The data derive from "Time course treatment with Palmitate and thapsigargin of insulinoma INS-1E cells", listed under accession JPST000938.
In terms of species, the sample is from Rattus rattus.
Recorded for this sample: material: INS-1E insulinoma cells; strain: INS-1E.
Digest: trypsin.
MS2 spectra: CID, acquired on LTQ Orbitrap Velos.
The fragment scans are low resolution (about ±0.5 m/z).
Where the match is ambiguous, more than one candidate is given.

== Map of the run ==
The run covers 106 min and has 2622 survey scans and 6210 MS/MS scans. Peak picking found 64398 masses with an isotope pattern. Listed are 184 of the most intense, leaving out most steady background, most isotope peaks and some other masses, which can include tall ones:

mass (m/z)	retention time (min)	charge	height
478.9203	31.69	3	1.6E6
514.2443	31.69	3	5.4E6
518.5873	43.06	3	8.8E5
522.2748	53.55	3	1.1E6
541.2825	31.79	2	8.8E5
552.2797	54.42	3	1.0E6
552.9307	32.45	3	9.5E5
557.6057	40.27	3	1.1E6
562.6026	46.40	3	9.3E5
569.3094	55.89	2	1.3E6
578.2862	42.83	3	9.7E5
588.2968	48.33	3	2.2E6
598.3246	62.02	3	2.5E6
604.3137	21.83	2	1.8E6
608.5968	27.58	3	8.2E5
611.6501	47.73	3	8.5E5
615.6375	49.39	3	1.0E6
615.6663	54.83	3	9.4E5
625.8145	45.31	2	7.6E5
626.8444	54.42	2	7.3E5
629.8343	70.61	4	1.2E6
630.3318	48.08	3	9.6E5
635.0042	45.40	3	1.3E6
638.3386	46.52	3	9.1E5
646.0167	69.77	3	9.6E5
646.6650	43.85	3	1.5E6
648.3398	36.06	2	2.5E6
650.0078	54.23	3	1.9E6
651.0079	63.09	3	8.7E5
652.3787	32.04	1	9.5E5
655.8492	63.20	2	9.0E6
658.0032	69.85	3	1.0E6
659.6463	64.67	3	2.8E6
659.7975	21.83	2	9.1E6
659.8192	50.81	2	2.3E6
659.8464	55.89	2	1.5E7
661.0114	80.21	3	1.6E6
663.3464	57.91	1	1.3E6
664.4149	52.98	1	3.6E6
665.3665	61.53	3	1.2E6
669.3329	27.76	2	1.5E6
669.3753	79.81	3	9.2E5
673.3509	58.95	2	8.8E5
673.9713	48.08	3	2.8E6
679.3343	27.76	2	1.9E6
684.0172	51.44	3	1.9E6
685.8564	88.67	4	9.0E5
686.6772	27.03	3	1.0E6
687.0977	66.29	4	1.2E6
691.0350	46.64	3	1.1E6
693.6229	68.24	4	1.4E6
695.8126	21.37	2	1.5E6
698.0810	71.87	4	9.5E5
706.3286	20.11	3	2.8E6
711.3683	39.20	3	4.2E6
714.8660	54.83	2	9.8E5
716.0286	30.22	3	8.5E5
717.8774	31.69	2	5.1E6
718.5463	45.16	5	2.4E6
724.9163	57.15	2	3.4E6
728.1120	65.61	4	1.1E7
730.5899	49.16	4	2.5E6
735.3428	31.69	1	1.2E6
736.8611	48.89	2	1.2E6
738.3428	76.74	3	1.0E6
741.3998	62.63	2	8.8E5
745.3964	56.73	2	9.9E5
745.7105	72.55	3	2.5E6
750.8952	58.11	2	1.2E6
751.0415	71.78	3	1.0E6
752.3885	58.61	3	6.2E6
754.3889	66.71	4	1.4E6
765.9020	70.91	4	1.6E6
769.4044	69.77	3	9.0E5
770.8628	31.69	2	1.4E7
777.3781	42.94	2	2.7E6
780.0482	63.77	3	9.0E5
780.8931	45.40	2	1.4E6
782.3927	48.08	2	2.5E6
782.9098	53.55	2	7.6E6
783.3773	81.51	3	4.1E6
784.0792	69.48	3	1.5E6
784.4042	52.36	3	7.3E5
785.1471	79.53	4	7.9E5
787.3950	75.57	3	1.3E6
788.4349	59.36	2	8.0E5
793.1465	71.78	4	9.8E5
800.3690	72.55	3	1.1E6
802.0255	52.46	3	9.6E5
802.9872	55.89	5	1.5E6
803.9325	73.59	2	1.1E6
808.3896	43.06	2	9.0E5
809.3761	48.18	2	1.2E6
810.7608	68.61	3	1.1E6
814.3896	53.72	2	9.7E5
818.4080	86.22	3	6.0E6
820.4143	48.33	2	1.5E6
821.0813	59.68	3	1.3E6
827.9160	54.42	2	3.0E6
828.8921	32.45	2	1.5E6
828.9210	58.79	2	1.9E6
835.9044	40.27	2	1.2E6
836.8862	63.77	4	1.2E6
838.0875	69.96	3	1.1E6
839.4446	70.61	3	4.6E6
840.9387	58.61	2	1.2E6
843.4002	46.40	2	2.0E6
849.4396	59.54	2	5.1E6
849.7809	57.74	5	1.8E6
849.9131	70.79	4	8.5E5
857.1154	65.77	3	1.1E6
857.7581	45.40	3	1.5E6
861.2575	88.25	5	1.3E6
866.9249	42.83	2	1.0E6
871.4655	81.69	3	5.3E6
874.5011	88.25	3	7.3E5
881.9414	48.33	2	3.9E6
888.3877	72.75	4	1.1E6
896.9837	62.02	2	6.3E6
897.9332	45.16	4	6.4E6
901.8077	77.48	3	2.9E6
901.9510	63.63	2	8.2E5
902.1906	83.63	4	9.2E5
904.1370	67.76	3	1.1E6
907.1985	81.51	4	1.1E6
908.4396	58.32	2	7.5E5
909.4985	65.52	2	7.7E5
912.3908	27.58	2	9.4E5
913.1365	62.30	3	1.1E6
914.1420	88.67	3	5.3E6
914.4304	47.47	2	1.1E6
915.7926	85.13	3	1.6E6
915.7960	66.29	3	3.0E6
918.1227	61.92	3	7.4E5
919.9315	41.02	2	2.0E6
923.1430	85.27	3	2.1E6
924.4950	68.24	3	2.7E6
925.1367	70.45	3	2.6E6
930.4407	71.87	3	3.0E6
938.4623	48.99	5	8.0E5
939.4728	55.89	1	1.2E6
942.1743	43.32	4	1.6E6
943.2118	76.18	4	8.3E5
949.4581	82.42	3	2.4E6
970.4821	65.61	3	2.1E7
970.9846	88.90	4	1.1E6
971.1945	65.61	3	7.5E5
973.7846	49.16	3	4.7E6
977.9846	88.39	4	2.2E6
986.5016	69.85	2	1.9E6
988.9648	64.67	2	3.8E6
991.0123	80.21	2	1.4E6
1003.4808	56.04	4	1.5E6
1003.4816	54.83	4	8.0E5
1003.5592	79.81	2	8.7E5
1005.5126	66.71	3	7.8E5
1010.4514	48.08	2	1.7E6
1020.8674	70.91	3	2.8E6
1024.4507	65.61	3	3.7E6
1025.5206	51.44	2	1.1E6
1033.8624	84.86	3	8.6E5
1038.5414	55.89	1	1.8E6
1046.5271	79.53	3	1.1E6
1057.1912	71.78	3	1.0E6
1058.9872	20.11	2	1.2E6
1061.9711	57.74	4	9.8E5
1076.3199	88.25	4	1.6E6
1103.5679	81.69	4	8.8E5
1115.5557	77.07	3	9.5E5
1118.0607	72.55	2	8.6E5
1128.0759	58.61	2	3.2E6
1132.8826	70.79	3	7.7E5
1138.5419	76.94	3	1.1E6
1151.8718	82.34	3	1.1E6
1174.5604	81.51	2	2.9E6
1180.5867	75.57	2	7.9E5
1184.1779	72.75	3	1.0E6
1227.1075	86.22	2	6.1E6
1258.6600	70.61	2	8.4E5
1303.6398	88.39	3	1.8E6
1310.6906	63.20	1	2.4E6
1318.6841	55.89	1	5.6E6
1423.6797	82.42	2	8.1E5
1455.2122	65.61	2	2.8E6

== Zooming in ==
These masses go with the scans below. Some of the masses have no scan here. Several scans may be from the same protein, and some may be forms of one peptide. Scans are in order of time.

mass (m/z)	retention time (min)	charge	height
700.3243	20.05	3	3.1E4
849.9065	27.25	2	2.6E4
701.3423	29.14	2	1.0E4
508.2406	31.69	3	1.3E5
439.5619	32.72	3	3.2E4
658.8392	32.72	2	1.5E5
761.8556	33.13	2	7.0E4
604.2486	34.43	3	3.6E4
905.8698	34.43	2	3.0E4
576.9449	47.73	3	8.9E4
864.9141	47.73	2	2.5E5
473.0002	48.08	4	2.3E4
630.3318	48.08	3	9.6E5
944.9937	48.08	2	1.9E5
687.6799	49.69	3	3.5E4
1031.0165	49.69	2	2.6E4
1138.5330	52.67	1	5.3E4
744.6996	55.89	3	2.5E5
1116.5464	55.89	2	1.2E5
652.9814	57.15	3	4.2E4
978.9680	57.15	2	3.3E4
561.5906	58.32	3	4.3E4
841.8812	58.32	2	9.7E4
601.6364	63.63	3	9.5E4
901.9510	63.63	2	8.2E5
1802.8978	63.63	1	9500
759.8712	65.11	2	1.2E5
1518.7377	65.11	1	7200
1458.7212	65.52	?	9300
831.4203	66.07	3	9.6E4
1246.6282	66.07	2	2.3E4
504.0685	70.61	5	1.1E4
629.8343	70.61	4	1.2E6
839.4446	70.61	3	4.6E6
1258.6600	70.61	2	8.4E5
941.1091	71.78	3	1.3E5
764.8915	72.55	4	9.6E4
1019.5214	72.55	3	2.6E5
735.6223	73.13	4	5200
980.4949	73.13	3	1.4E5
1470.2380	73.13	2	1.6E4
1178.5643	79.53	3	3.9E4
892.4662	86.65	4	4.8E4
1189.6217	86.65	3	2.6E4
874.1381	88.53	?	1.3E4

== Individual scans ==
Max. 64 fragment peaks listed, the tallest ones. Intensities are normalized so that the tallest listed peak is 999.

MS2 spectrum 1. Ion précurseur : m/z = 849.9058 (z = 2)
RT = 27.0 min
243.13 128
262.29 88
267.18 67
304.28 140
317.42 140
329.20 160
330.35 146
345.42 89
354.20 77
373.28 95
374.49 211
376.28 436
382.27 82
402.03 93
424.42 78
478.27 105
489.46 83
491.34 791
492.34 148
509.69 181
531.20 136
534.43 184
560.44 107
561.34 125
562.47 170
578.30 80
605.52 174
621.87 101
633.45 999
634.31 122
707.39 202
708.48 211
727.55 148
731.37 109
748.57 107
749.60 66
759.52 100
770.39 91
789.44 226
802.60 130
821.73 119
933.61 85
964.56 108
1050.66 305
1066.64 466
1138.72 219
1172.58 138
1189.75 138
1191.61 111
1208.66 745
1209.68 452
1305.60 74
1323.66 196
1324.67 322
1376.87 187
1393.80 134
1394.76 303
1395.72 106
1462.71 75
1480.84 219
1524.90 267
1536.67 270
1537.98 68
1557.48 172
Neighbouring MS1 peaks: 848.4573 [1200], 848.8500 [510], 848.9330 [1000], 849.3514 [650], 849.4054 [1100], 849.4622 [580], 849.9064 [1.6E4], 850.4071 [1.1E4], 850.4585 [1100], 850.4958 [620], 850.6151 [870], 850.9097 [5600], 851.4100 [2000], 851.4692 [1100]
Candidate peptides:
- [iTRAQ8plex]-ADASSSQDSELER (confidence 99%)
Protein: Eyes absent homolog (Eya3, A0A0G2JZ01, Rattus norvegicus)
Ions assigned: 304.28 -> y2+, 376.28 -> b1+, 491.34 -> b2+, 492.34 -> b2+ iso1, 534.43 -> a3+, 562.47 -> b3+, 633.45 -> y5+, 634.31 -> y5+ iso1, 708.48 -> a5+, 748.57 -> y6+, 749.60 -> y6+ iso1, 933.61 -> b7-H2O+, 1050.66 -> y9+, 1066.64 -> b8+, 1191.61 -> y11-NH3+, 1208.66 -> y11+, 1209.68 -> y11+ iso1, 1305.60 -> y12-H2O+, 1323.66 -> y12+, 1524.90 -> b12+

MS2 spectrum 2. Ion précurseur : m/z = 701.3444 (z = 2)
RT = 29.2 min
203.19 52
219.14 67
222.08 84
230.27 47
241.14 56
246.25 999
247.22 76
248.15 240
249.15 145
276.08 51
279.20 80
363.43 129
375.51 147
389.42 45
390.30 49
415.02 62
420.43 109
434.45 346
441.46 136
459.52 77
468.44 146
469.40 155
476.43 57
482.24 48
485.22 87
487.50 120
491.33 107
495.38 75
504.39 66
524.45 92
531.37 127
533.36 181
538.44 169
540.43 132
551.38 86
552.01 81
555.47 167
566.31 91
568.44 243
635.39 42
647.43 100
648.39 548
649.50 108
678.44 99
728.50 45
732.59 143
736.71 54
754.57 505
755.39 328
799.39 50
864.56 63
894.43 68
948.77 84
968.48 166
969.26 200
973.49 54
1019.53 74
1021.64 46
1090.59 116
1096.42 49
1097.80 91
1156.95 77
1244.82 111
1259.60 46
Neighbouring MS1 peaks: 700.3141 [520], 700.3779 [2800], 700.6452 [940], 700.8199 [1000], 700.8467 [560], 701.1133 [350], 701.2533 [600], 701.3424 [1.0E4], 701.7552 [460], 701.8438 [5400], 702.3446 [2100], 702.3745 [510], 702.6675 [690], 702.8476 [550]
Candidate peptides:
- [iTRAQ8plex]-EVDSEYEAR (confidence 98%)
Protein: ADP-ribosylation factor GTPase-activating protein 2 (Arfgap2, Q3MID3, Rattus norvegicus)
Ions assigned: 246.25 -> y2+, 375.51 -> y3+, 434.45 -> b1+, 533.36 -> b2+, 538.44 -> y4+, 648.39 -> b3+, 649.50 -> b3+ iso1, 754.57 -> y6+, 864.56 -> b5+, 968.48 -> y8+

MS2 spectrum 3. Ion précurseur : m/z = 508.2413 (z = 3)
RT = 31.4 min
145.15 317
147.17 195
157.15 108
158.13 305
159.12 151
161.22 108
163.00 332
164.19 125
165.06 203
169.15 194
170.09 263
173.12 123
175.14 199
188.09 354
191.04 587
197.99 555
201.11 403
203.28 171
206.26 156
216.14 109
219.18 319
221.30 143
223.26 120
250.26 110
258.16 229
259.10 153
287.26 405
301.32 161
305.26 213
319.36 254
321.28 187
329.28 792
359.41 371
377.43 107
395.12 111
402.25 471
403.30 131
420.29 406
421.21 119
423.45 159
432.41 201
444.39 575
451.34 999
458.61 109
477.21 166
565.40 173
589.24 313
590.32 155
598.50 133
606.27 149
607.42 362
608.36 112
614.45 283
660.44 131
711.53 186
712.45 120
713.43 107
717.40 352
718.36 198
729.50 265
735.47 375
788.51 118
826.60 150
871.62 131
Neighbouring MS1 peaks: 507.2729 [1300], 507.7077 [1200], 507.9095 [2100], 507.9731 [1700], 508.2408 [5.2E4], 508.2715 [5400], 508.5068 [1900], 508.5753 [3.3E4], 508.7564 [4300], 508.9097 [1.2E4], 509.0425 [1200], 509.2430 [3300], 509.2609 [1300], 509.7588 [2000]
Candidate peptides:
- [iTRAQ8plex]-DGEE[Dehydrated]AGAYDGPR (confidence 75%)
- [iTRAQ8plex]-DGE[Dehydrated]EAGAYDGPR (confidence 10%)
Protein: Protein disulfide-isomerase A3 (Pdia3, P11598, Rattus norvegicus)
Ions assigned for the first candidate: 157.15 -> y1-H2O+, 175.14 -> y1+, 329.28 -> y3+, 420.29 -> b1+, 421.21 -> b1+ iso1, 423.45 -> b6++, 444.39 -> y4+, 607.42 -> y5+, 608.36 -> y5+ iso1, 717.40 -> b4+, 718.36 -> b4+ iso1, 735.47 -> y7+, 788.51 -> b5+

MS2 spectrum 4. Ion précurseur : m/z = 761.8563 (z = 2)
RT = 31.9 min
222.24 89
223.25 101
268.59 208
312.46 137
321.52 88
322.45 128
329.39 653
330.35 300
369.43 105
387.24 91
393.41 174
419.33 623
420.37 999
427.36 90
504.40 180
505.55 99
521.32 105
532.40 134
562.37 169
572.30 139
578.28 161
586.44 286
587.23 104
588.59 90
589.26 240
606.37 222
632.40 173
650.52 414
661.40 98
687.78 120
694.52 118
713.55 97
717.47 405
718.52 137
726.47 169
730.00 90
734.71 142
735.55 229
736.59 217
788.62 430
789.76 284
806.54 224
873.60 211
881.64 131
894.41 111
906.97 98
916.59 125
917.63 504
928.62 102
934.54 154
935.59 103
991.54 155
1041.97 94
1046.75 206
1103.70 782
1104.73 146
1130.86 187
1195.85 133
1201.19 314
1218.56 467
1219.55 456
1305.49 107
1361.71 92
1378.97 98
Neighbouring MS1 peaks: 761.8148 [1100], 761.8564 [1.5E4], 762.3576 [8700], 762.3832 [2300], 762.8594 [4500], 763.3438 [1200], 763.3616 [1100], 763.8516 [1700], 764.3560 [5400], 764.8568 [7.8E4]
Candidate peptides:
- [iTRAQ8plex]-DGEEAGAYD[Dehydrated]GPR (confidence 75%)
- [iTRAQ8plex]-DGEE[Dehydrated]AGAYDGPR (confidence 10%)
Protein: Protein disulfide-isomerase A3 (Pdia3, P11598, Rattus norvegicus)
Ions assigned for the first candidate: 329.39 -> y3+, 420.37 -> b1+, 606.37 -> b3+, 717.47 -> y7+, 718.52 -> y7+ iso1, 735.55 -> b4+, 788.62 -> y8+, 789.76 -> y8+ iso1, 806.54 -> b5+, 916.59 -> b7-H2O+, 917.63 -> y9+, 934.54 -> b7+, 935.59 -> b7+ iso1, 1046.75 -> y10+, 1103.70 -> y11+, 1104.73 -> y11+ iso1

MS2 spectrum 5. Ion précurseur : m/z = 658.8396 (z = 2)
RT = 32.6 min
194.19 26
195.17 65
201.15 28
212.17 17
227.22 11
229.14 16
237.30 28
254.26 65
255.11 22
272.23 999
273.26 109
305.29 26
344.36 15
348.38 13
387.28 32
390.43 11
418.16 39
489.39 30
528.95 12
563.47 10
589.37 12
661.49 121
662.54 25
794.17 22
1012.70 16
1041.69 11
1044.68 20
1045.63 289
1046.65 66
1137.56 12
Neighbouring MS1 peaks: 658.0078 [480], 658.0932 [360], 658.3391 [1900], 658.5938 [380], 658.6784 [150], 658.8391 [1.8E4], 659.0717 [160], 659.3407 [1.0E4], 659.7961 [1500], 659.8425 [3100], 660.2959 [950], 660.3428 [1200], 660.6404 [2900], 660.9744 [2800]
Candidate peptides:
- [iTRAQ8plex]-LAGDPGDDPR (confidence 99%)
Protein: Chronophin (Pdxp, Q8VD52, Rattus norvegicus)
Ions assigned: 254.26 -> y2-H2O+, 272.23 -> y2+, 387.28 -> y3+, 489.39 -> b2+, 661.49 -> b4+, 662.54 -> b4+ iso1, 1045.63 -> b8+, 1046.65 -> b8+ iso1

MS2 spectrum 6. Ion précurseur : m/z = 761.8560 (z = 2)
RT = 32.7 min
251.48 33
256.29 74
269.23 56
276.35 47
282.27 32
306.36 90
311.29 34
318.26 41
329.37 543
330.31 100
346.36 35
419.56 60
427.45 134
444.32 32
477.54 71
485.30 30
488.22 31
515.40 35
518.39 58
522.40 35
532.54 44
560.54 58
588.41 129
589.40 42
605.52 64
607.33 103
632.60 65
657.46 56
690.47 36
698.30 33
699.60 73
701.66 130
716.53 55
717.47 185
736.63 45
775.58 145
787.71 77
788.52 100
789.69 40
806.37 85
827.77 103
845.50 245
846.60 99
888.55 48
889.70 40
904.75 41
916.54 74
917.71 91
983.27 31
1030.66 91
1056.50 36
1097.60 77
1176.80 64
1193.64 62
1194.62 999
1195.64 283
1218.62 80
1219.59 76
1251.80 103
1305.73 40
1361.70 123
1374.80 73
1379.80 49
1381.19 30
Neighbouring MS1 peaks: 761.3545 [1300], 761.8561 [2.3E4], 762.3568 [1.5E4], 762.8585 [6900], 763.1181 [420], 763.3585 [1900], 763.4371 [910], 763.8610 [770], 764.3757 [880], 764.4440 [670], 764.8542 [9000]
Candidate peptides:
- [iTRAQ8plex]-DGE[Dehydrated]EAGAYDGPR (confidence 50%)
- [iTRAQ8plex]-D[Dehydrated]GEEAGAYDGPR (confidence 30%)
- [iTRAQ8plex]-DGEE[Dehydrated]AGAYDGPR (confidence 5%)
Protein: Protein disulfide-isomerase A3 (Pdia3, P11598, Rattus norvegicus)
Ions assigned for the first candidate: 311.29 -> y3-H2O+, 329.37 -> y3+, 444.32 -> y4+, 560.54 -> a3+, 588.41 -> b3+, 607.33 -> y5+, 717.47 -> b4+, 788.52 -> b5+, 789.69 -> b5+ iso1, 806.37 -> y8+, 845.50 -> b6+, 846.60 -> b6+ iso1, 888.55 -> a7+, 916.54 -> b7+, 1194.62 -> b9+, 1195.64 -> b9+ iso1, 1251.80 -> b10+

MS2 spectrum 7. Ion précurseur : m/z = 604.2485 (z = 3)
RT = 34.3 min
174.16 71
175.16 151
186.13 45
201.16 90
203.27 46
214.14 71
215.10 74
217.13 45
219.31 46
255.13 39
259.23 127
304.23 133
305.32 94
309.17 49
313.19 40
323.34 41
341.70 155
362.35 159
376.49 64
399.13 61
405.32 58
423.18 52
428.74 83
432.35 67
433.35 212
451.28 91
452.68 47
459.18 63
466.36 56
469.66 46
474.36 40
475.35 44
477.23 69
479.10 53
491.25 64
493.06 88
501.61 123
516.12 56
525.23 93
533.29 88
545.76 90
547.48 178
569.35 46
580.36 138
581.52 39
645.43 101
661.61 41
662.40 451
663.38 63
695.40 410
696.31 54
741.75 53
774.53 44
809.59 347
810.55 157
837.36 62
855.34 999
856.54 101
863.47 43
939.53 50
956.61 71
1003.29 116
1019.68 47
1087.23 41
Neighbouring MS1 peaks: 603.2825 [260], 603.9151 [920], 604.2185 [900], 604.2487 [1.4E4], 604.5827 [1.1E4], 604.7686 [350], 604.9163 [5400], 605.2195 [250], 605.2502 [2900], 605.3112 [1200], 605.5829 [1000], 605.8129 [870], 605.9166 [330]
Candidate peptides:
- [iTRAQ8plex]-GANDFM[Oxidation]C[Carbamidomethyl]DEM[Oxidation]ER (confidence 99%)
Protein: T-complex protein 1 subunit alpha (Tcp1, P28480, Rattus norvegicus)
Ions assigned: 175.16 -> y1+, 304.23 -> y2+, 362.35 -> b1+, 433.35 -> b2+, 451.28 -> y3+, 501.61 -> y7++, 547.48 -> b3+, 580.36 -> y4+, 581.52 -> y4+ iso1, 645.43 -> b4-NH3+, 662.40 -> b4+, 663.38 -> b4+ iso1, 695.40 -> y5+, 696.31 -> y5+ iso1, 809.59 -> b5+, 810.55 -> b5+ iso1, 837.36 -> y6-H2O+, 855.34 -> y6+, 939.53 -> b6-NH3+, 956.61 -> b6+

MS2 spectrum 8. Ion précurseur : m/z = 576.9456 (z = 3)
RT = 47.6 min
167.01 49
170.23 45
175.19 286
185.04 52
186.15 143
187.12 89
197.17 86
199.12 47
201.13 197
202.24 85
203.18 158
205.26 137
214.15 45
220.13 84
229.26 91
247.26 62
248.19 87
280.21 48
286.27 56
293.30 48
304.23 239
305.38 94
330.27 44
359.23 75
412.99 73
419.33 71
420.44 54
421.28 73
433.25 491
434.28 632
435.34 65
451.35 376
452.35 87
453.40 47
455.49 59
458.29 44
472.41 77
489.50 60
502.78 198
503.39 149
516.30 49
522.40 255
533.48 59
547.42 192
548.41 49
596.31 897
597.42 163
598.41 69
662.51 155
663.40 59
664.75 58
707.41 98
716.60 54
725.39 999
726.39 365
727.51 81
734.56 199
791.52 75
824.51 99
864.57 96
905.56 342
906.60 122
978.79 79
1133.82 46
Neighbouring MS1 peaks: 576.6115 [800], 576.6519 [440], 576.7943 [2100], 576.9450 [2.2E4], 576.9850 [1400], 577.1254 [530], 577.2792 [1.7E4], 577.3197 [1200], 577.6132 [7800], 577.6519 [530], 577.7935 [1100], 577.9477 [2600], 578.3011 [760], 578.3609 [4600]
Candidate peptides:
- [iTRAQ8plex]-ELDENVEYEER (confidence 99%)
Protein: Retinoblastoma-binding protein 5 (Rbbp5, A6IC52, Rattus norvegicus)
Ions assigned: 175.19 -> y1+, 286.27 -> y2-H2O+, 304.23 -> y2+, 412.99 -> y6++, 433.25 -> y3+, 434.28 -> b1+, 435.34 -> b1+ iso1, 502.78 -> b6++, 547.42 -> b2+, 548.41 -> b2+ iso1, 596.31 -> y4+, 597.42 -> y4+ iso1, 662.51 -> b3+, 663.40 -> b3+ iso1, 707.41 -> y5-H2O+, 725.39 -> y5+, 726.39 -> y5+ iso1, 791.52 -> b4+, 824.51 -> y6+, 905.56 -> b5+, 906.60 -> b5+ iso1

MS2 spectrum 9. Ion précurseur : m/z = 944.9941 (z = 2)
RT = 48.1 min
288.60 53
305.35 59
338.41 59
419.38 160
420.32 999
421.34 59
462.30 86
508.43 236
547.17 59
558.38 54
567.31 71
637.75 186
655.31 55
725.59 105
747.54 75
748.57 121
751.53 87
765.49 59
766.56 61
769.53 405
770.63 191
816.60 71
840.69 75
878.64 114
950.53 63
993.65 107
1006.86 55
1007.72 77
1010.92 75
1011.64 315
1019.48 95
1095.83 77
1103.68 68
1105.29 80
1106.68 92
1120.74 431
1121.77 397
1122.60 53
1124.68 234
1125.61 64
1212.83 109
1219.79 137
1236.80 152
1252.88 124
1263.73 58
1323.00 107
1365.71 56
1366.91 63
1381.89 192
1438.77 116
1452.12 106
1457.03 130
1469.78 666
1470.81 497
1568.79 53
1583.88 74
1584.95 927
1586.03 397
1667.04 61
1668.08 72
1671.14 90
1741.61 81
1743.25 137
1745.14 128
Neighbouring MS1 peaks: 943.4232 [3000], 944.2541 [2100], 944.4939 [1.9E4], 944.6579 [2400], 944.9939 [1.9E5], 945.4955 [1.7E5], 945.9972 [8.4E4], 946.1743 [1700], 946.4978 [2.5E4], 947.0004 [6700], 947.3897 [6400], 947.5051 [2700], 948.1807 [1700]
Candidate peptides:
- [iTRAQ8plex]-N[Deamidated]FSDNQLQEGK[iTRAQ8plex] (confidence 98%)
Protein: Transgelin-2 (Tagln2, Q5XFX0, Rattus norvegicus)
Ions assigned: 420.32 -> b1+, 421.34 -> b1+ iso1, 508.43 -> y2+, 567.31 -> b2+, 747.54 -> y4-H2O+, 748.57 -> y4-NH3+, 751.53 -> b4-H2O+, 765.49 -> y4+, 769.53 -> b4+, 770.63 -> b4+ iso1, 878.64 -> y5+, 993.65 -> b6-H2O+, 1011.64 -> b6+, 1103.68 -> y7-NH3+, 1106.68 -> b7-H2O+, 1120.74 -> y7+, 1124.68 -> b7+, 1125.61 -> b7+ iso1, 1252.88 -> b8+, 1381.89 -> b9+, 1438.77 -> b10+, 1469.78 -> y10+, 1470.81 -> y10+ iso1

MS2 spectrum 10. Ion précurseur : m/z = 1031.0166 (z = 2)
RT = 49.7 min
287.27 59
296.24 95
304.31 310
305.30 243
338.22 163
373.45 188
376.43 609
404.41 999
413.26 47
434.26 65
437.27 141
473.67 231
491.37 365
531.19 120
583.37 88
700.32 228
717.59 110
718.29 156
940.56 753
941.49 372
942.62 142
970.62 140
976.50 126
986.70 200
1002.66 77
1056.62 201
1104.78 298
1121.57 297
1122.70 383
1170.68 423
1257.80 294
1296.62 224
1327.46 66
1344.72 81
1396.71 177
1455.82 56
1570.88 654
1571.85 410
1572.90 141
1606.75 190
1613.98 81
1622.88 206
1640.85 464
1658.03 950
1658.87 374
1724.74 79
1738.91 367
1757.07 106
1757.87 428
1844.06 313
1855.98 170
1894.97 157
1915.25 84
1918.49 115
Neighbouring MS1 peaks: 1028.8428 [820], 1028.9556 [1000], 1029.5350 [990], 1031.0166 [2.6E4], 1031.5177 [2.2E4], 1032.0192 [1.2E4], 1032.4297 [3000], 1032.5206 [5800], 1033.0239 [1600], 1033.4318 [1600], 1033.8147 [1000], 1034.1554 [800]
Candidate peptides:
- [iTRAQ8plex]-VSPESSDDTSTTIVYR (confidence 99%)
Protein: Isoform 2 of Glutaminase kidney isoform, mitochondrial (Gls, P13264-2, Rattus norvegicus)
Ions assigned: 338.22 -> y2+, 376.43 -> a1+, 404.41 -> b1+, 437.27 -> y3+, 491.37 -> b2+, 717.59 -> b4+, 940.56 -> y8+, 941.49 -> y8+ iso1, 1121.57 -> b8+, 1170.68 -> y10+, 1257.80 -> y11+, 1344.72 -> y12+, 1455.82 -> y13-H2O+, 1570.88 -> y14+, 1571.85 -> y14+ iso1, 1606.75 -> b13-H2O+, 1640.85 -> y15-NH3+, 1658.03 -> y15+, 1658.87 -> y15+ iso1

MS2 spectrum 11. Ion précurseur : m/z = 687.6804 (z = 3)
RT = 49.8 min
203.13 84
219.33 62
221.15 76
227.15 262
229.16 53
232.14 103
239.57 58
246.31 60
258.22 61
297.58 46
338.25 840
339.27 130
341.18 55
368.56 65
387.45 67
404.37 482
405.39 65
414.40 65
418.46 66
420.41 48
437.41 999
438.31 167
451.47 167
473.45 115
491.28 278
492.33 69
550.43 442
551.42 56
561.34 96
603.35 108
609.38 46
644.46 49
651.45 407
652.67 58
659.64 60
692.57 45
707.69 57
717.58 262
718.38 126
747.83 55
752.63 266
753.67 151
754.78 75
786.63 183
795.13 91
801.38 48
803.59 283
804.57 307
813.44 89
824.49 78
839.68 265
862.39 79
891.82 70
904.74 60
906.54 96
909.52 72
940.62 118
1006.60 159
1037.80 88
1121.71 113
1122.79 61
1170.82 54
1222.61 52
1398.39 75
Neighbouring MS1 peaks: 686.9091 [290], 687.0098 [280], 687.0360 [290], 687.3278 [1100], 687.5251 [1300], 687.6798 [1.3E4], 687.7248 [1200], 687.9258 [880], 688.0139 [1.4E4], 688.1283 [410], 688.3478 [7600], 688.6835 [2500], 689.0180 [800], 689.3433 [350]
The same neutral mass as scan 10, at another charge and at about the same time. Shared peaks include that scan's b1+, b2+, b4+, b8+, y2+, y3+ and y8+.
Candidate peptides:
- [iTRAQ8plex]-VSPESSDDTSTTIVYR (confidence 99%)
Protein: Isoform 2 of Glutaminase kidney isoform, mitochondrial (Gls, P13264-2, Rattus norvegicus)
Ions assigned: 219.33 -> y3++, 338.25 -> y2+, 404.37 -> b1+, 405.39 -> b1+ iso1, 437.41 -> y3+, 438.31 -> y3+ iso1, 473.45 -> b2-H2O+, 491.28 -> b2+, 492.33 -> b2+ iso1, 550.43 -> y4+, 551.42 -> y4+ iso1, 561.34 -> b8++, 651.45 -> y5+, 717.58 -> b4+, 718.38 -> b4+ iso1, 752.63 -> y6+, 753.67 -> y6+ iso1, 804.57 -> b5+, 839.68 -> y7+, 940.62 -> y8+, 1006.60 -> b7+, 1121.71 -> b8+, 1122.79 -> b8+ iso1, 1222.61 -> b9+

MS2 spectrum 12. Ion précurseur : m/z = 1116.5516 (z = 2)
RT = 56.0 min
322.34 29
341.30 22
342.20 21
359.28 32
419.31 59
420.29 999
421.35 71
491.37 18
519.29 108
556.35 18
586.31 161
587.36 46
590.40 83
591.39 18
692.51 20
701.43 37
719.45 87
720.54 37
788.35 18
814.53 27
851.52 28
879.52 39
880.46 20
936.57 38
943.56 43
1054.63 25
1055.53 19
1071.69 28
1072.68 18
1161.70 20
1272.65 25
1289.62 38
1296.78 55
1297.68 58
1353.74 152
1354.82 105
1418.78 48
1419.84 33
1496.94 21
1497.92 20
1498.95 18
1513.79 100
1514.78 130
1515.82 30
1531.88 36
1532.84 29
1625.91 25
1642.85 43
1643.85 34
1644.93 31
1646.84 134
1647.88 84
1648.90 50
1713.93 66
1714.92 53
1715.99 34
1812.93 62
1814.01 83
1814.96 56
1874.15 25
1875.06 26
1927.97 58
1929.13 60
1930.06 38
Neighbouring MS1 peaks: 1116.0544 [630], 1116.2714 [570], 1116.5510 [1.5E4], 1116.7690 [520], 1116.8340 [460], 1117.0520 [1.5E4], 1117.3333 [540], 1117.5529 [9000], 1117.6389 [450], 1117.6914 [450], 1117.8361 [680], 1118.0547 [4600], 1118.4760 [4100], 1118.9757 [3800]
Candidate peptides:
- [iTRAQ8plex]-DVAEC[Carbamidomethyl]GPQQELDLNSPR (confidence 90%)
Protein: Mini-chromosome maintenance complex-binding protein (Mcmbp, B1H268, Rattus norvegicus)
Ions assigned: 341.30 -> y3-H2O+, 359.28 -> y3+, 420.29 -> b1+, 421.35 -> b1+ iso1, 491.37 -> a2+, 519.29 -> b2+, 586.31 -> y5+, 587.36 -> y5+ iso1, 590.40 -> b3+, 591.39 -> b3+ iso1, 719.45 -> b4+, 720.54 -> b4+ iso1, 814.53 -> y7+, 851.52 -> a5+, 879.52 -> b5+, 880.46 -> b5+ iso1, 936.57 -> b6+, 943.56 -> y8+, 1054.63 -> y9-NH3+, 1055.53 -> y9-NH3+ iso1, 1071.69 -> y9+, 1072.68 -> y9+ iso1, 1161.70 -> b8+, 1272.65 -> b9-NH3+, 1289.62 -> b9+, 1296.78 -> y11+, 1353.74 -> y12+, 1354.82 -> y12+ iso1, 1418.78 -> b10+, 1419.84 -> b10+ iso1, 1513.79 -> y13+, 1514.78 -> b11-NH3+, 1515.82 -> b11-NH3+ iso1, 1531.88 -> b11+, 1532.84 -> b11+ iso1, 1625.91 -> y14-NH3+, 1642.85 -> y14+, 1643.85 -> y14+ iso1, 1646.84 -> b12+, 1647.88 -> b12+ iso1, 1713.93 -> y15+, 1714.92 -> y15+ iso1, 1812.93 -> y16+, 1814.01 -> y16+ iso1

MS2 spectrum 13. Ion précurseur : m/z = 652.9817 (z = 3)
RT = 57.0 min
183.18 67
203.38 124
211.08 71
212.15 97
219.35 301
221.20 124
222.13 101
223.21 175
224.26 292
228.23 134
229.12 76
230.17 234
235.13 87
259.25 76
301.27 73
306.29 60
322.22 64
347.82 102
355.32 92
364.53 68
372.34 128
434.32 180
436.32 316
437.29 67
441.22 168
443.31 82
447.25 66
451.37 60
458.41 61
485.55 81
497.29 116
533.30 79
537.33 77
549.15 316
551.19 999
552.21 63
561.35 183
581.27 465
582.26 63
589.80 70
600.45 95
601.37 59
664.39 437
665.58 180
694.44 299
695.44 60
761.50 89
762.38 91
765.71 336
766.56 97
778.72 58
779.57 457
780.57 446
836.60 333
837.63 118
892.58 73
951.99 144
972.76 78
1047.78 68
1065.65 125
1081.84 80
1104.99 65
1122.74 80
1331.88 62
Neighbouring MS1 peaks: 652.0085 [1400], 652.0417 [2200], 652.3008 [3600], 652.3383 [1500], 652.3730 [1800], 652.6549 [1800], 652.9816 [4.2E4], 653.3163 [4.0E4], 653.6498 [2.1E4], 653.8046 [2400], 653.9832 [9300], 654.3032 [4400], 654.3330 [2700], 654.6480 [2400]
Candidate peptides:
- [iTRAQ8plex]-EM[Oxidation]LAADNLDIDNM[Oxidation]R (confidence 99%)
Protein: Pseudouridylate synthase 7 homolog (Pus7, A0A8I5ZQ13, Rattus norvegicus)
Ions assigned: 322.22 -> y2+, 347.82 -> b3++, 434.32 -> b1+, 436.32 -> y3+, 437.29 -> y3+ iso1, 551.19 -> y4+, 552.21 -> y4+ iso1, 561.35 -> y9++, 581.27 -> b2+ or b8-H2O++, 589.80 -> b8++, 664.39 -> y5+, 665.58 -> y5+ iso1, 694.44 -> b3+, 695.44 -> b3+ iso1, 761.50 -> b11++ or y6-H2O+, 762.38 -> y6-NH3+ or y13++, 779.57 -> y6+, 836.60 -> b5+, 837.63 -> b5+ iso1, 892.58 -> y7+, 1065.65 -> b7+

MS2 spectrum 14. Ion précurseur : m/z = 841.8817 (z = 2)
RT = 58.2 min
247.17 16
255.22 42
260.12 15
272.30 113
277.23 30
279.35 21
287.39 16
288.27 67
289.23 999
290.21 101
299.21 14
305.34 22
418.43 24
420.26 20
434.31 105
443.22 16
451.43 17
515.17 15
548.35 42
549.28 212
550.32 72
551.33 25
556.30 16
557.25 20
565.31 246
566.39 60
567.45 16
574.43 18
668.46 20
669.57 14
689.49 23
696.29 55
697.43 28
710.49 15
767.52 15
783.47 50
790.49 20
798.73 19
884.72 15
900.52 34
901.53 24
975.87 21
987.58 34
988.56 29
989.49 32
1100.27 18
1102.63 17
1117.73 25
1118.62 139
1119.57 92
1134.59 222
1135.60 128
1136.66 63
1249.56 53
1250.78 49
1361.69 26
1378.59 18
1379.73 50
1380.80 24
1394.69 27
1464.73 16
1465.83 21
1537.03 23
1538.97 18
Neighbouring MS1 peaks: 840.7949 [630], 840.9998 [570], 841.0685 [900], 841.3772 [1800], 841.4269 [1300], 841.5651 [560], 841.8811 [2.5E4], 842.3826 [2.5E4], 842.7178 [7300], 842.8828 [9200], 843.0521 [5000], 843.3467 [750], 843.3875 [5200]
Candidate peptides:
- [iTRAQ8plex]-EDFSGYDFENR (confidence 99%)
Protein: Tetratricopeptide repeat protein 39C (Ttc39c, Q0VGK2, Rattus norvegicus)
Ions assigned: 272.30 -> y2-NH3+, 289.23 -> y2+, 418.43 -> y3+, 434.31 -> b1+, 548.35 -> y4-NH3+, 549.28 -> b2+, 550.32 -> b2+ iso1, 565.31 -> y4+, 566.39 -> y4+ iso1, 668.46 -> a3+, 696.29 -> b3+, 697.43 -> b3+ iso1, 783.47 -> b4+, 900.52 -> y7+, 901.53 -> y7+ iso1, 987.58 -> y8+, 1118.62 -> b7+, 1119.57 -> b7+ iso1, 1134.59 -> y9+, 1135.60 -> y9+ iso1, 1249.56 -> y10+, 1394.69 -> b9+

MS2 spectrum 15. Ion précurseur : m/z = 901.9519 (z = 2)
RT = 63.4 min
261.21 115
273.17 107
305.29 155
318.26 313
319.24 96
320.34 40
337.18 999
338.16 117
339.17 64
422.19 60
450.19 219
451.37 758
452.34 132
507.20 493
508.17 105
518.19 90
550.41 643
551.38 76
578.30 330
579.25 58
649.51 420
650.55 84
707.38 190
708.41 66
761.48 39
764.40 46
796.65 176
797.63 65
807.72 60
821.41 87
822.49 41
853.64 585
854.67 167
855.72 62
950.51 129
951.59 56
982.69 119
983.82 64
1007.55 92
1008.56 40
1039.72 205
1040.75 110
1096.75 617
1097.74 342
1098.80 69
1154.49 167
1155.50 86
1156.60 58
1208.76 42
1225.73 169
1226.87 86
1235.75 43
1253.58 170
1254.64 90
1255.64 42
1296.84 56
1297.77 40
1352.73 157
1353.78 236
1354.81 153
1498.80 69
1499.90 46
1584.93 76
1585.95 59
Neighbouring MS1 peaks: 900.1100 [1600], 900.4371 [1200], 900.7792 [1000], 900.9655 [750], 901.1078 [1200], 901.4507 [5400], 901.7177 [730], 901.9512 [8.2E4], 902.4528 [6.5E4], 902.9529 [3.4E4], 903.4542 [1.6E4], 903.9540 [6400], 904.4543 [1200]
Candidate peptides:
- [Acetyl]-M[Oxidation]M[Oxidation]LGAEGGEGFVVK[iTRAQ8plex] (confidence 99%)
Protein: Heterogeneous nuclear ribonucleoprotein H (Hnrnph1, Q8VHV7, Rattus norvegicus)
Ions assigned: 337.18 -> b2+, 422.19 -> a3+, 450.19 -> b3+, 451.37 -> y1+, 452.34 -> y1+ iso1, 507.20 -> b4+, 508.17 -> b4+ iso1, 550.41 -> y2+, 551.38 -> y2+ iso1, 578.30 -> b5+, 579.25 -> b5+ iso1, 649.51 -> y3+, 650.55 -> y3+ iso1, 707.38 -> b6+, 708.41 -> b6+ iso1, 764.40 -> b7+, 796.65 -> y4+, 797.63 -> y4+ iso1, 807.72 -> y13++, 821.41 -> b8+, 822.49 -> b8+ iso1, 853.64 -> y5+, 854.67 -> y5+ iso1, 950.51 -> b9+, 951.59 -> b9+ iso1, 982.69 -> y6+, 983.82 -> y6+ iso1, 1007.55 -> b10+, 1008.56 -> b10+ iso1, 1039.72 -> y7+, 1040.75 -> y7+ iso1, 1096.75 -> y8+, 1097.74 -> y8+ iso1, 1154.49 -> b11+, 1155.50 -> b11+ iso1, 1208.76 -> y9-NH3+, 1225.73 -> y9+, 1226.87 -> y9+ iso1, 1253.58 -> b12+, 1254.64 -> b12+ iso1, 1296.84 -> y10+, 1297.77 -> y10+ iso1, 1352.73 -> b13+, 1353.78 -> y11+, 1354.81 -> y11+ iso1

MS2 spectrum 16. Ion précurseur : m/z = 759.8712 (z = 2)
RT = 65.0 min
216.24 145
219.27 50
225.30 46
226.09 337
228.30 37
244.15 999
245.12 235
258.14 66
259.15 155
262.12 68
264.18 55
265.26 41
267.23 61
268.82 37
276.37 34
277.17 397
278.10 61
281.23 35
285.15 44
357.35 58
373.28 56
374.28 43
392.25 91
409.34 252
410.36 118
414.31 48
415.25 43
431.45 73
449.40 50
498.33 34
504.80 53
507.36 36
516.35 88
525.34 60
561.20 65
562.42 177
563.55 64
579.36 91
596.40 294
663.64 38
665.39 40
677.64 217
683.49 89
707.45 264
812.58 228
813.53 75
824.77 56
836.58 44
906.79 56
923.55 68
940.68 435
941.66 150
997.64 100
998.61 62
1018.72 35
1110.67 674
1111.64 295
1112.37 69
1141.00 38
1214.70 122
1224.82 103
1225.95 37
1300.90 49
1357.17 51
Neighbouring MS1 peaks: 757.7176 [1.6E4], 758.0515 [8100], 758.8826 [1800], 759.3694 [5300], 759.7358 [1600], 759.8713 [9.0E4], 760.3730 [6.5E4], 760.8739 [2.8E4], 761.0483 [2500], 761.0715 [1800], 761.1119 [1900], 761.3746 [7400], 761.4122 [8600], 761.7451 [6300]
Candidate peptides:
- [iTRAQ8plex]-GSFSEQGINEF (confidence 99%)
Protein: Protein disulfide-isomerase A6 (Pdia6, Q63081, Rattus norvegicus)
Ions assigned: 277.17 -> y2-H2O+, 392.25 -> y3-NH3+, 409.34 -> y3+, 431.45 -> b2-H2O+, 449.40 -> b2+, 562.42 -> y5-NH3+, 563.55 -> y5-NH3+ iso1, 579.36 -> y5+, 596.40 -> b3+, 665.39 -> b4-H2O+, 683.49 -> b4+, 707.45 -> y6+, 812.58 -> b5+, 813.53 -> b5+ iso1, 836.58 -> y7+, 940.68 -> b6+, 941.66 -> b6+ iso1, 997.64 -> b7+, 998.61 -> b7+ iso1, 1110.67 -> b8+, 1111.64 -> b8+ iso1, 1224.82 -> b9+, 1225.95 -> b9+ iso1

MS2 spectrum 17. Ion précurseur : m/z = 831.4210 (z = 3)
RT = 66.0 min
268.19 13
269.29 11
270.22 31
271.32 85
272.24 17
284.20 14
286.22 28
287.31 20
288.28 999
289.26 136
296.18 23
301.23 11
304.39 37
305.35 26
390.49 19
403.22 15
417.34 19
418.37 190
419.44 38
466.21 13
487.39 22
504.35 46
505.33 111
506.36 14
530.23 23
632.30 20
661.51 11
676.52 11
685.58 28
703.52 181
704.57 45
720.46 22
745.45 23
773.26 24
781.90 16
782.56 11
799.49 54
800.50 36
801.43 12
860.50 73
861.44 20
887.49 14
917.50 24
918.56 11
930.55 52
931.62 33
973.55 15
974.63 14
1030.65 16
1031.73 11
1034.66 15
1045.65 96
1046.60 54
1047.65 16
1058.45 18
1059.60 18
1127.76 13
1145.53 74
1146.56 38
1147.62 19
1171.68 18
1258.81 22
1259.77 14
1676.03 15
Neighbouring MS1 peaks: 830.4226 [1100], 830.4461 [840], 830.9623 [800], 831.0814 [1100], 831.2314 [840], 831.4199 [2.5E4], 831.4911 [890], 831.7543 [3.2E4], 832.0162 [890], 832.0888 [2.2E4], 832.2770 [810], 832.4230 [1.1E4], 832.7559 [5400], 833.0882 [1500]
Candidate peptides:
- [iTRAQ8plex]-LSPTPSM[Oxidation]QDGLDLPSETDLR (confidence 99%)
Protein: Cyclin-L1 (Ccnl1, Q9R1Q2, Rattus norvegicus)
Ions assigned: 270.22 -> y2-H2O+, 271.32 -> y2-NH3+, 288.28 -> y2+, 418.37 -> b1+, 419.44 -> b1+ iso1, 504.35 -> y4+, 505.33 -> b2+, 506.36 -> b2+ iso1, 685.58 -> b4-H2O+, 703.52 -> b4+, 704.57 -> b4+ iso1, 720.46 -> y6+, 799.49 -> y7-H2O+, 1045.65 -> y9+ or b17++

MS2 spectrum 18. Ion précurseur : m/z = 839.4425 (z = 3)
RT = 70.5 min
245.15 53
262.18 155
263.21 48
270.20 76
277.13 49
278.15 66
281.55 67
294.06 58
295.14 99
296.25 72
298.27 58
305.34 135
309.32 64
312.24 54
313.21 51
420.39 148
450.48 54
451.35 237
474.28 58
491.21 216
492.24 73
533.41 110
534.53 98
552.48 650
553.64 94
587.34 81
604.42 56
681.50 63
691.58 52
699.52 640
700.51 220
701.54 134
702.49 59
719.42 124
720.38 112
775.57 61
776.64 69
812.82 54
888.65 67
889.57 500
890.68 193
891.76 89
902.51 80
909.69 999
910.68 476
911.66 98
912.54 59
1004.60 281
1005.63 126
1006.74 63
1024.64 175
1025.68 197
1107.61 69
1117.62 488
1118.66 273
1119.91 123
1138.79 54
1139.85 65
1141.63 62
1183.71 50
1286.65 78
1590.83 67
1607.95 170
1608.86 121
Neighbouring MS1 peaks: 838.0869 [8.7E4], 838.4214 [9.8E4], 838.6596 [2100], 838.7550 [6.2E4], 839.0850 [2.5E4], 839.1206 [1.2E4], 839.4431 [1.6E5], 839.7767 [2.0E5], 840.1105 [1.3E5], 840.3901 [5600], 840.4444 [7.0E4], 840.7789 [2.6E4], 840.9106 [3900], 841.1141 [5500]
Candidate peptides:
- [iTRAQ8plex]-DINEIDINM[Oxidation]NDPLFTK[iTRAQ8plex] (confidence 99%)
Protein: Neuroendocrine convertase 2 (Pcsk2, P28841, Rattus norvegicus)
Ions assigned: 420.39 -> b1+, 451.35 -> y1+, 533.41 -> b2+, 552.48 -> y2+, 553.64 -> y2+ iso1, 691.58 -> y9-H2O++, 699.52 -> y3+, 776.64 -> b4+, 889.57 -> b5+, 890.68 -> b5+ iso1, 909.69 -> y5+, 910.68 -> y5+ iso1, 1004.60 -> b6+, 1005.63 -> b6+ iso1, 1024.64 -> y6+, 1117.62 -> b7+, 1118.66 -> b7+ iso1, 1138.79 -> y7+, 1590.83 -> b11-NH3+, 1607.95 -> b11+, 1608.86 -> b11+ iso1

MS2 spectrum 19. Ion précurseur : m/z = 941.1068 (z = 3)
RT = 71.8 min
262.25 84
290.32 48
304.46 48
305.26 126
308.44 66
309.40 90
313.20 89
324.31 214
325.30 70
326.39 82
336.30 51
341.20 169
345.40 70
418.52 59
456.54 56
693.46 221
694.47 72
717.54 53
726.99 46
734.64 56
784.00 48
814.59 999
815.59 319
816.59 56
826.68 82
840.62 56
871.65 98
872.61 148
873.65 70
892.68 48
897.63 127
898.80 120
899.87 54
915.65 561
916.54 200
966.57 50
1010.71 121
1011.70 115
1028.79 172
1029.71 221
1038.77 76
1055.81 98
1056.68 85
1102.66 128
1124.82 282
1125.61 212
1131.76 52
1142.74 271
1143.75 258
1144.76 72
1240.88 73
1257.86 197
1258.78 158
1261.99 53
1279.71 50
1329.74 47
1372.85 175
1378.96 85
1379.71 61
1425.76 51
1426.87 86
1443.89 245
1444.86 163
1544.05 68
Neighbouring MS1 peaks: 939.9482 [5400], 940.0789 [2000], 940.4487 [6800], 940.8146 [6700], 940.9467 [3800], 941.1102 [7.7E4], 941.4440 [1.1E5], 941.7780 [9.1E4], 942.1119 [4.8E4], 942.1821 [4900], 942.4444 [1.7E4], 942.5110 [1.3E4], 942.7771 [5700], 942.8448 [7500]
Candidate peptides:
- [iTRAQ8plex]-LC[Carbamidomethyl]DFGSASHVADNDITPY[Phospho]LVSR (confidence 90%)
- [iTRAQ8plex]-LC[Carbamidomethyl]DFGSASHVADNDITPYLVS[Phospho]R (confidence 5%)
Protein: Serine/threonine-protein kinase PRP4 homolog (Prp4k, Q5RKH1, Rattus norvegicus)
Ions assigned for the first candidate: 262.25 -> y2+, 418.52 -> b1+, 456.54 -> y4-H2O+, 693.46 -> b3+, 694.47 -> b3+ iso1, 717.54 -> y5+, 814.59 -> y6+, 815.59 -> y6+ iso1, 897.63 -> b5+ or b14++, 915.65 -> y7+, 916.54 -> y7+ iso1, 966.57 -> b6-H2O+, 1010.71 -> y8-H2O+, 1028.79 -> y8+, 1055.81 -> b7+, 1124.82 -> b8-H2O+, 1142.74 -> b8+, 1143.75 -> y9+, 1144.76 -> y9+ iso1, 1257.86 -> y10+, 1258.78 -> y10+ iso1, 1279.71 -> b9+, 1372.85 -> y11+, 1378.96 -> b10+, 1425.76 -> y12-H2O+, 1443.89 -> y12+, 1444.86 -> y12+ iso1

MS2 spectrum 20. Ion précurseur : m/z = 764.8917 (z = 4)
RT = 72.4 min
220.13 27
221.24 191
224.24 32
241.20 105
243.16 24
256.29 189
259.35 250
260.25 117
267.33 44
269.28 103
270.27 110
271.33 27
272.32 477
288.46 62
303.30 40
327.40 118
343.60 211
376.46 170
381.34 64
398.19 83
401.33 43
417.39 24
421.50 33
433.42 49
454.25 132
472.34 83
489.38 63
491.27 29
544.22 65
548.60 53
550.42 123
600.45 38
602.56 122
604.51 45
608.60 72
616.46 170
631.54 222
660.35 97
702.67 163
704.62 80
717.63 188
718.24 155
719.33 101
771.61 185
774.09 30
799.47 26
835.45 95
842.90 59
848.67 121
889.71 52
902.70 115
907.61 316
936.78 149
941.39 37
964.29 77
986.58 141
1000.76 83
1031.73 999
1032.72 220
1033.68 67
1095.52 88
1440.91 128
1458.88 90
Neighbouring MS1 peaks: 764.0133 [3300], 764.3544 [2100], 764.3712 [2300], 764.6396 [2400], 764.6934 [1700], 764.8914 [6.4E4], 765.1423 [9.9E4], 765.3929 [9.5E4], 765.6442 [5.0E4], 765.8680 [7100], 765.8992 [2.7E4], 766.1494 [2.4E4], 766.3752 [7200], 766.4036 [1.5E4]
Candidate peptides:
- [iTRAQ8plex]-ALAAAAEEPPPADTPAASVSAFDLGEQR (confidence 90%)
Protein: Centromere protein V (Cenpv, D4A9A3, Rattus norvegicus)
Ions assigned: 303.30 -> y2+, 376.46 -> b1+, 472.34 -> y4-NH3+, 489.38 -> y4+, 602.56 -> y5+, 631.54 -> b4+, 702.67 -> b5+, 717.63 -> y6+, 889.71 -> b16++, 902.70 -> b7+, 907.61 -> y18-H2O++, 1031.73 -> b8+, 1032.72 -> b8+ iso1

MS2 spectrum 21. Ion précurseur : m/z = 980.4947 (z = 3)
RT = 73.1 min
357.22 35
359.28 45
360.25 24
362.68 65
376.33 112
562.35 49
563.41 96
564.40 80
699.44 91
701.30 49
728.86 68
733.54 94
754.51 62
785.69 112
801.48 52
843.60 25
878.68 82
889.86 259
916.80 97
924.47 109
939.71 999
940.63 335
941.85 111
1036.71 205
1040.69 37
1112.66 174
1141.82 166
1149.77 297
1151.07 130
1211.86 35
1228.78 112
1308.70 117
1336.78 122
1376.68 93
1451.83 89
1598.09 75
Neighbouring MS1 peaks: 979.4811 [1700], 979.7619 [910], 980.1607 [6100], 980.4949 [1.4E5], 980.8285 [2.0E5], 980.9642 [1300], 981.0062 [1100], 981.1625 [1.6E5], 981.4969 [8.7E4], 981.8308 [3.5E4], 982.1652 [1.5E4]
Candidate peptides:
- [iTRAQ8plex]-TGTDPIFIDADFNSTTPGGPIGGQTR (confidence 90%)
Protein: Surfeit locus protein 1 (Surf4, A0A8L2UMZ7, Rattus norvegicus)
Ions assigned: 785.69 -> y8+, 889.86 -> b6+, 939.71 -> y10+, 940.63 -> y10+ iso1, 1036.71 -> b7+, 1141.82 -> y12+, 1149.77 -> b8+, 1228.78 -> y13+, 1598.09 -> b12+

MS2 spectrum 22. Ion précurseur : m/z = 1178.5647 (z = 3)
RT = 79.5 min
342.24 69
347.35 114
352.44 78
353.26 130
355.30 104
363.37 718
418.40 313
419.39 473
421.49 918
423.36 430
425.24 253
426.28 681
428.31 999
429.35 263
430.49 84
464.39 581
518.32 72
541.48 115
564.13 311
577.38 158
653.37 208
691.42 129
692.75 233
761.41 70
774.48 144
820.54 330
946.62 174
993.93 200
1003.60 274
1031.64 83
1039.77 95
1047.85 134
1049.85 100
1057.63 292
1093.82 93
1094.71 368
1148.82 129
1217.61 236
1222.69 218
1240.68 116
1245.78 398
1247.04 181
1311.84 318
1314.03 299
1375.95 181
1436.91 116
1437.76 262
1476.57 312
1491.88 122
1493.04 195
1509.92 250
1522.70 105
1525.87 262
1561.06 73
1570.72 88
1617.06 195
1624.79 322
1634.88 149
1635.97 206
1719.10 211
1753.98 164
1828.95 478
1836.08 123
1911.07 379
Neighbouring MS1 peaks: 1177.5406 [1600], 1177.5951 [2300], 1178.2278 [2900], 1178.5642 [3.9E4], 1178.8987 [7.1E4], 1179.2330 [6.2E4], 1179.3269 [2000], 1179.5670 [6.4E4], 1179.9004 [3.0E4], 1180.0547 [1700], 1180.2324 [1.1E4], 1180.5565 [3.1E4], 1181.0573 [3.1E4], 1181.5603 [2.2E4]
Candidate peptides:
- [iTRAQ8plex]-TVVSEFYDEM[Oxidation]IFQDPTAMM[Dioxidation]QQLLTTSR (confidence 25%)
- [iTRAQ8plex]-TVVSEFYDEM[Oxidation]IFQDPTAM[Dioxidation]MQQLLTTSR (confidence 15%)
Protein: YEATS domain-containing protein 4 (Yeats4, A6IGR9, Rattus norvegicus), if the peptide is right
Ions assigned for the first candidate: 363.37 -> y3+, 464.39 -> y4+, 577.38 -> y5+, 691.42 -> b4+, 761.41 -> b10++, 820.54 -> b5+, 946.62 -> y8+, 1222.69 -> y10-H2O+, 1240.68 -> y10+, 1245.78 -> b8+, 1311.84 -> y11+, 1491.88 -> y13-H2O+, 1509.92 -> y13+, 1617.06 -> b11-H2O+, 1624.79 -> y14+, 1634.88 -> b11+, 1753.98 -> a12+

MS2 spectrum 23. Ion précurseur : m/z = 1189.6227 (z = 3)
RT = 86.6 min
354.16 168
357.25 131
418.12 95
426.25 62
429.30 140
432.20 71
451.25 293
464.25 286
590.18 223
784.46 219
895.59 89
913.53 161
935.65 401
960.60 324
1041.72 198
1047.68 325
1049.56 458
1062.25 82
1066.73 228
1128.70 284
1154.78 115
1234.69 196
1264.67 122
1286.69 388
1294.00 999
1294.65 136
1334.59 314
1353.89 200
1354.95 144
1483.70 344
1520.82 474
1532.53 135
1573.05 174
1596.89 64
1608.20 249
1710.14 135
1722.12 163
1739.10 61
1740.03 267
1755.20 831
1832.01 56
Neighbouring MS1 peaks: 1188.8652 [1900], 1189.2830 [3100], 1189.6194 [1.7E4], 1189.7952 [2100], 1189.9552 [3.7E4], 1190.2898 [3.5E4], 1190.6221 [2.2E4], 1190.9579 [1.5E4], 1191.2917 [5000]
Candidate peptides:
- [Acetyl]-ASDEGK[iTRAQ8plex]LFVGGLSFDTNEQALEQVFSK[iTRAQ8plex] (confidence 90%)
Protein: Cold-inducible RNA-binding protein (Cirbp, P60825, Rattus norvegicus)
Ions assigned: 451.25 -> y1+, 784.46 -> y4+, 895.59 -> y5-NH3+, 935.65 -> b15++, 1041.72 -> y6+, 1047.68 -> b7+, 1128.70 -> y18-H2O++, 1154.78 -> y7+, 1294.00 -> b9+, 1353.89 -> y9+, 1354.95 -> y9+ iso1, 1520.82 -> b12+, 1596.89 -> y11+, 1608.20 -> b13+, 1755.20 -> b14+

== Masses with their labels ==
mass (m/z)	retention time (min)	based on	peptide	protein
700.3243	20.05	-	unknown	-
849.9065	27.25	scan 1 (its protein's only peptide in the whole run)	[iTRAQ8plex]-ADASSSQDSELER	Eya3 (rests on one peptide)
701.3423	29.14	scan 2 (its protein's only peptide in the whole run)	[iTRAQ8plex]-EVDSEYEAR	Arfgap2 (rests on one peptide)
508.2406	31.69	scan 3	[iTRAQ8plex]-DGEE[Dehydrated]AGAYDGPR (site uncertain)	Pdia3
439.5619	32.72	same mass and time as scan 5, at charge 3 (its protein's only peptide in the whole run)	[iTRAQ8plex]-LAGDPGDDPR	Pdxp (rests on one peptide)
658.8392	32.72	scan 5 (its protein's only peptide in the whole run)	[iTRAQ8plex]-LAGDPGDDPR	Pdxp (rests on one peptide)
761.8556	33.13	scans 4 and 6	[iTRAQ8plex]-DGEEAGAYD[Dehydrated]GPR (site uncertain)	Pdia3
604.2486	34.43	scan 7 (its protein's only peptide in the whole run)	[iTRAQ8plex]-GANDFM[Oxidation]C[Carbamidomethyl]DEM[Oxidation]ER	Tcp1 (rests on one peptide)
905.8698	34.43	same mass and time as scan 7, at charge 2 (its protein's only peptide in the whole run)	[iTRAQ8plex]-GANDFM[Oxidation]C[Carbamidomethyl]DEM[Oxidation]ER	Tcp1 (rests on one peptide)
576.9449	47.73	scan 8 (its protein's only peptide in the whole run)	[iTRAQ8plex]-ELDENVEYEER	Rbbp5 (rests on one peptide)
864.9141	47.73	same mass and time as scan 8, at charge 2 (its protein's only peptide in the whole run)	[iTRAQ8plex]-ELDENVEYEER	Rbbp5 (rests on one peptide)
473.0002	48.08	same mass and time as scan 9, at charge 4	[iTRAQ8plex]-N[Deamidated]FSDNQLQEGK[iTRAQ8plex]	Tagln2
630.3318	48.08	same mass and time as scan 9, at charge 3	[iTRAQ8plex]-N[Deamidated]FSDNQLQEGK[iTRAQ8plex]	Tagln2
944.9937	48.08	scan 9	[iTRAQ8plex]-N[Deamidated]FSDNQLQEGK[iTRAQ8plex]	Tagln2
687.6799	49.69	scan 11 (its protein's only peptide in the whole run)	[iTRAQ8plex]-VSPESSDDTSTTIVYR	Gls (rests on one peptide)
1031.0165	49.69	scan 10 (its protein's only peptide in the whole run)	[iTRAQ8plex]-VSPESSDDTSTTIVYR	Gls (rests on one peptide)
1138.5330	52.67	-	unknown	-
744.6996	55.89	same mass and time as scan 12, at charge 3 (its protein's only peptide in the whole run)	[iTRAQ8plex]-DVAEC[Carbamidomethyl]GPQQELDLNSPR	Mcmbp (rests on one peptide)
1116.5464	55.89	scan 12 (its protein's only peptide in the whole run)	[iTRAQ8plex]-DVAEC[Carbamidomethyl]GPQQELDLNSPR	Mcmbp (rests on one peptide)
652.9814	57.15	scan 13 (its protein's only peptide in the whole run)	[iTRAQ8plex]-EM[Oxidation]LAADNLDIDNM[Oxidation]R	Pus7 (rests on one peptide)
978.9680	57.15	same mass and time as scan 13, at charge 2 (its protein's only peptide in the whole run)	[iTRAQ8plex]-EM[Oxidation]LAADNLDIDNM[Oxidation]R	Pus7 (rests on one peptide)
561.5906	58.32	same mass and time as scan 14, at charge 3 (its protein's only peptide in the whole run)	[iTRAQ8plex]-EDFSGYDFENR	Ttc39c (rests on one peptide)
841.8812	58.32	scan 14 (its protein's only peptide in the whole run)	[iTRAQ8plex]-EDFSGYDFENR	Ttc39c (rests on one peptide)
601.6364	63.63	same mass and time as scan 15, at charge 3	[Acetyl]-M[Oxidation]M[Oxidation]LGAEGGEGFVVK[iTRAQ8plex]	Hnrnph1
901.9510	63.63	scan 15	[Acetyl]-M[Oxidation]M[Oxidation]LGAEGGEGFVVK[iTRAQ8plex]	Hnrnph1
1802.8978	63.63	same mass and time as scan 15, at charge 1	[Acetyl]-M[Oxidation]M[Oxidation]LGAEGGEGFVVK[iTRAQ8plex]	Hnrnph1
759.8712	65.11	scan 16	[iTRAQ8plex]-GSFSEQGINEF	Pdia6
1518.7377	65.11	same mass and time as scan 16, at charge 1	[iTRAQ8plex]-GSFSEQGINEF	Pdia6
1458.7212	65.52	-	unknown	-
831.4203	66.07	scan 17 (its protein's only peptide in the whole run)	[iTRAQ8plex]-LSPTPSM[Oxidation]QDGLDLPSETDLR	Ccnl1 (rests on one peptide)
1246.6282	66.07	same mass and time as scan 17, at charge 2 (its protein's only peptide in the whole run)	[iTRAQ8plex]-LSPTPSM[Oxidation]QDGLDLPSETDLR	Ccnl1 (rests on one peptide)
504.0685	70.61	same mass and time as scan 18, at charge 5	[iTRAQ8plex]-DINEIDINM[Oxidation]NDPLFTK[iTRAQ8plex]	Pcsk2
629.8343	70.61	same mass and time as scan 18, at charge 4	[iTRAQ8plex]-DINEIDINM[Oxidation]NDPLFTK[iTRAQ8plex]	Pcsk2
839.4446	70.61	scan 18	[iTRAQ8plex]-DINEIDINM[Oxidation]NDPLFTK[iTRAQ8plex]	Pcsk2
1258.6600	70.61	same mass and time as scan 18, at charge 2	[iTRAQ8plex]-DINEIDINM[Oxidation]NDPLFTK[iTRAQ8plex]	Pcsk2
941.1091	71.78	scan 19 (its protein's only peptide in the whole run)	[iTRAQ8plex]-LC[Carbamidomethyl]DFGSASHVADNDITPY[Phospho]LVSR (site uncertain)	Prp4k (rests on one peptide)
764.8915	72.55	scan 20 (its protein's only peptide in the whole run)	[iTRAQ8plex]-ALAAAAEEPPPADTPAASVSAFDLGEQR	Cenpv (rests on one peptide)
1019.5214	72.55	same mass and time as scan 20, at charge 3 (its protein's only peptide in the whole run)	[iTRAQ8plex]-ALAAAAEEPPPADTPAASVSAFDLGEQR	Cenpv (rests on one peptide)
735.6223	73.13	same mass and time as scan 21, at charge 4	[iTRAQ8plex]-TGTDPIFIDADFNSTTPGGPIGGQTR	Surf4
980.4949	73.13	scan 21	[iTRAQ8plex]-TGTDPIFIDADFNSTTPGGPIGGQTR	Surf4
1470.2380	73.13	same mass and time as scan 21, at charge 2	[iTRAQ8plex]-TGTDPIFIDADFNSTTPGGPIGGQTR	Surf4
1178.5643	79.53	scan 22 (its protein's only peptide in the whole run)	[iTRAQ8plex]-TVVSEFYDEM[Oxidation]IFQDPTAMM[Dioxidation]QQLLTTSR (only a guess)	Yeats4, if the peptide is right (rests on one peptide)
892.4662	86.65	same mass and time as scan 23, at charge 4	[Acetyl]-ASDEGK[iTRAQ8plex]LFVGGLSFDTNEQALEQVFSK[iTRAQ8plex]	Cirbp
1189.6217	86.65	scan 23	[Acetyl]-ASDEGK[iTRAQ8plex]LFVGGLSFDTNEQALEQVFSK[iTRAQ8plex]	Cirbp
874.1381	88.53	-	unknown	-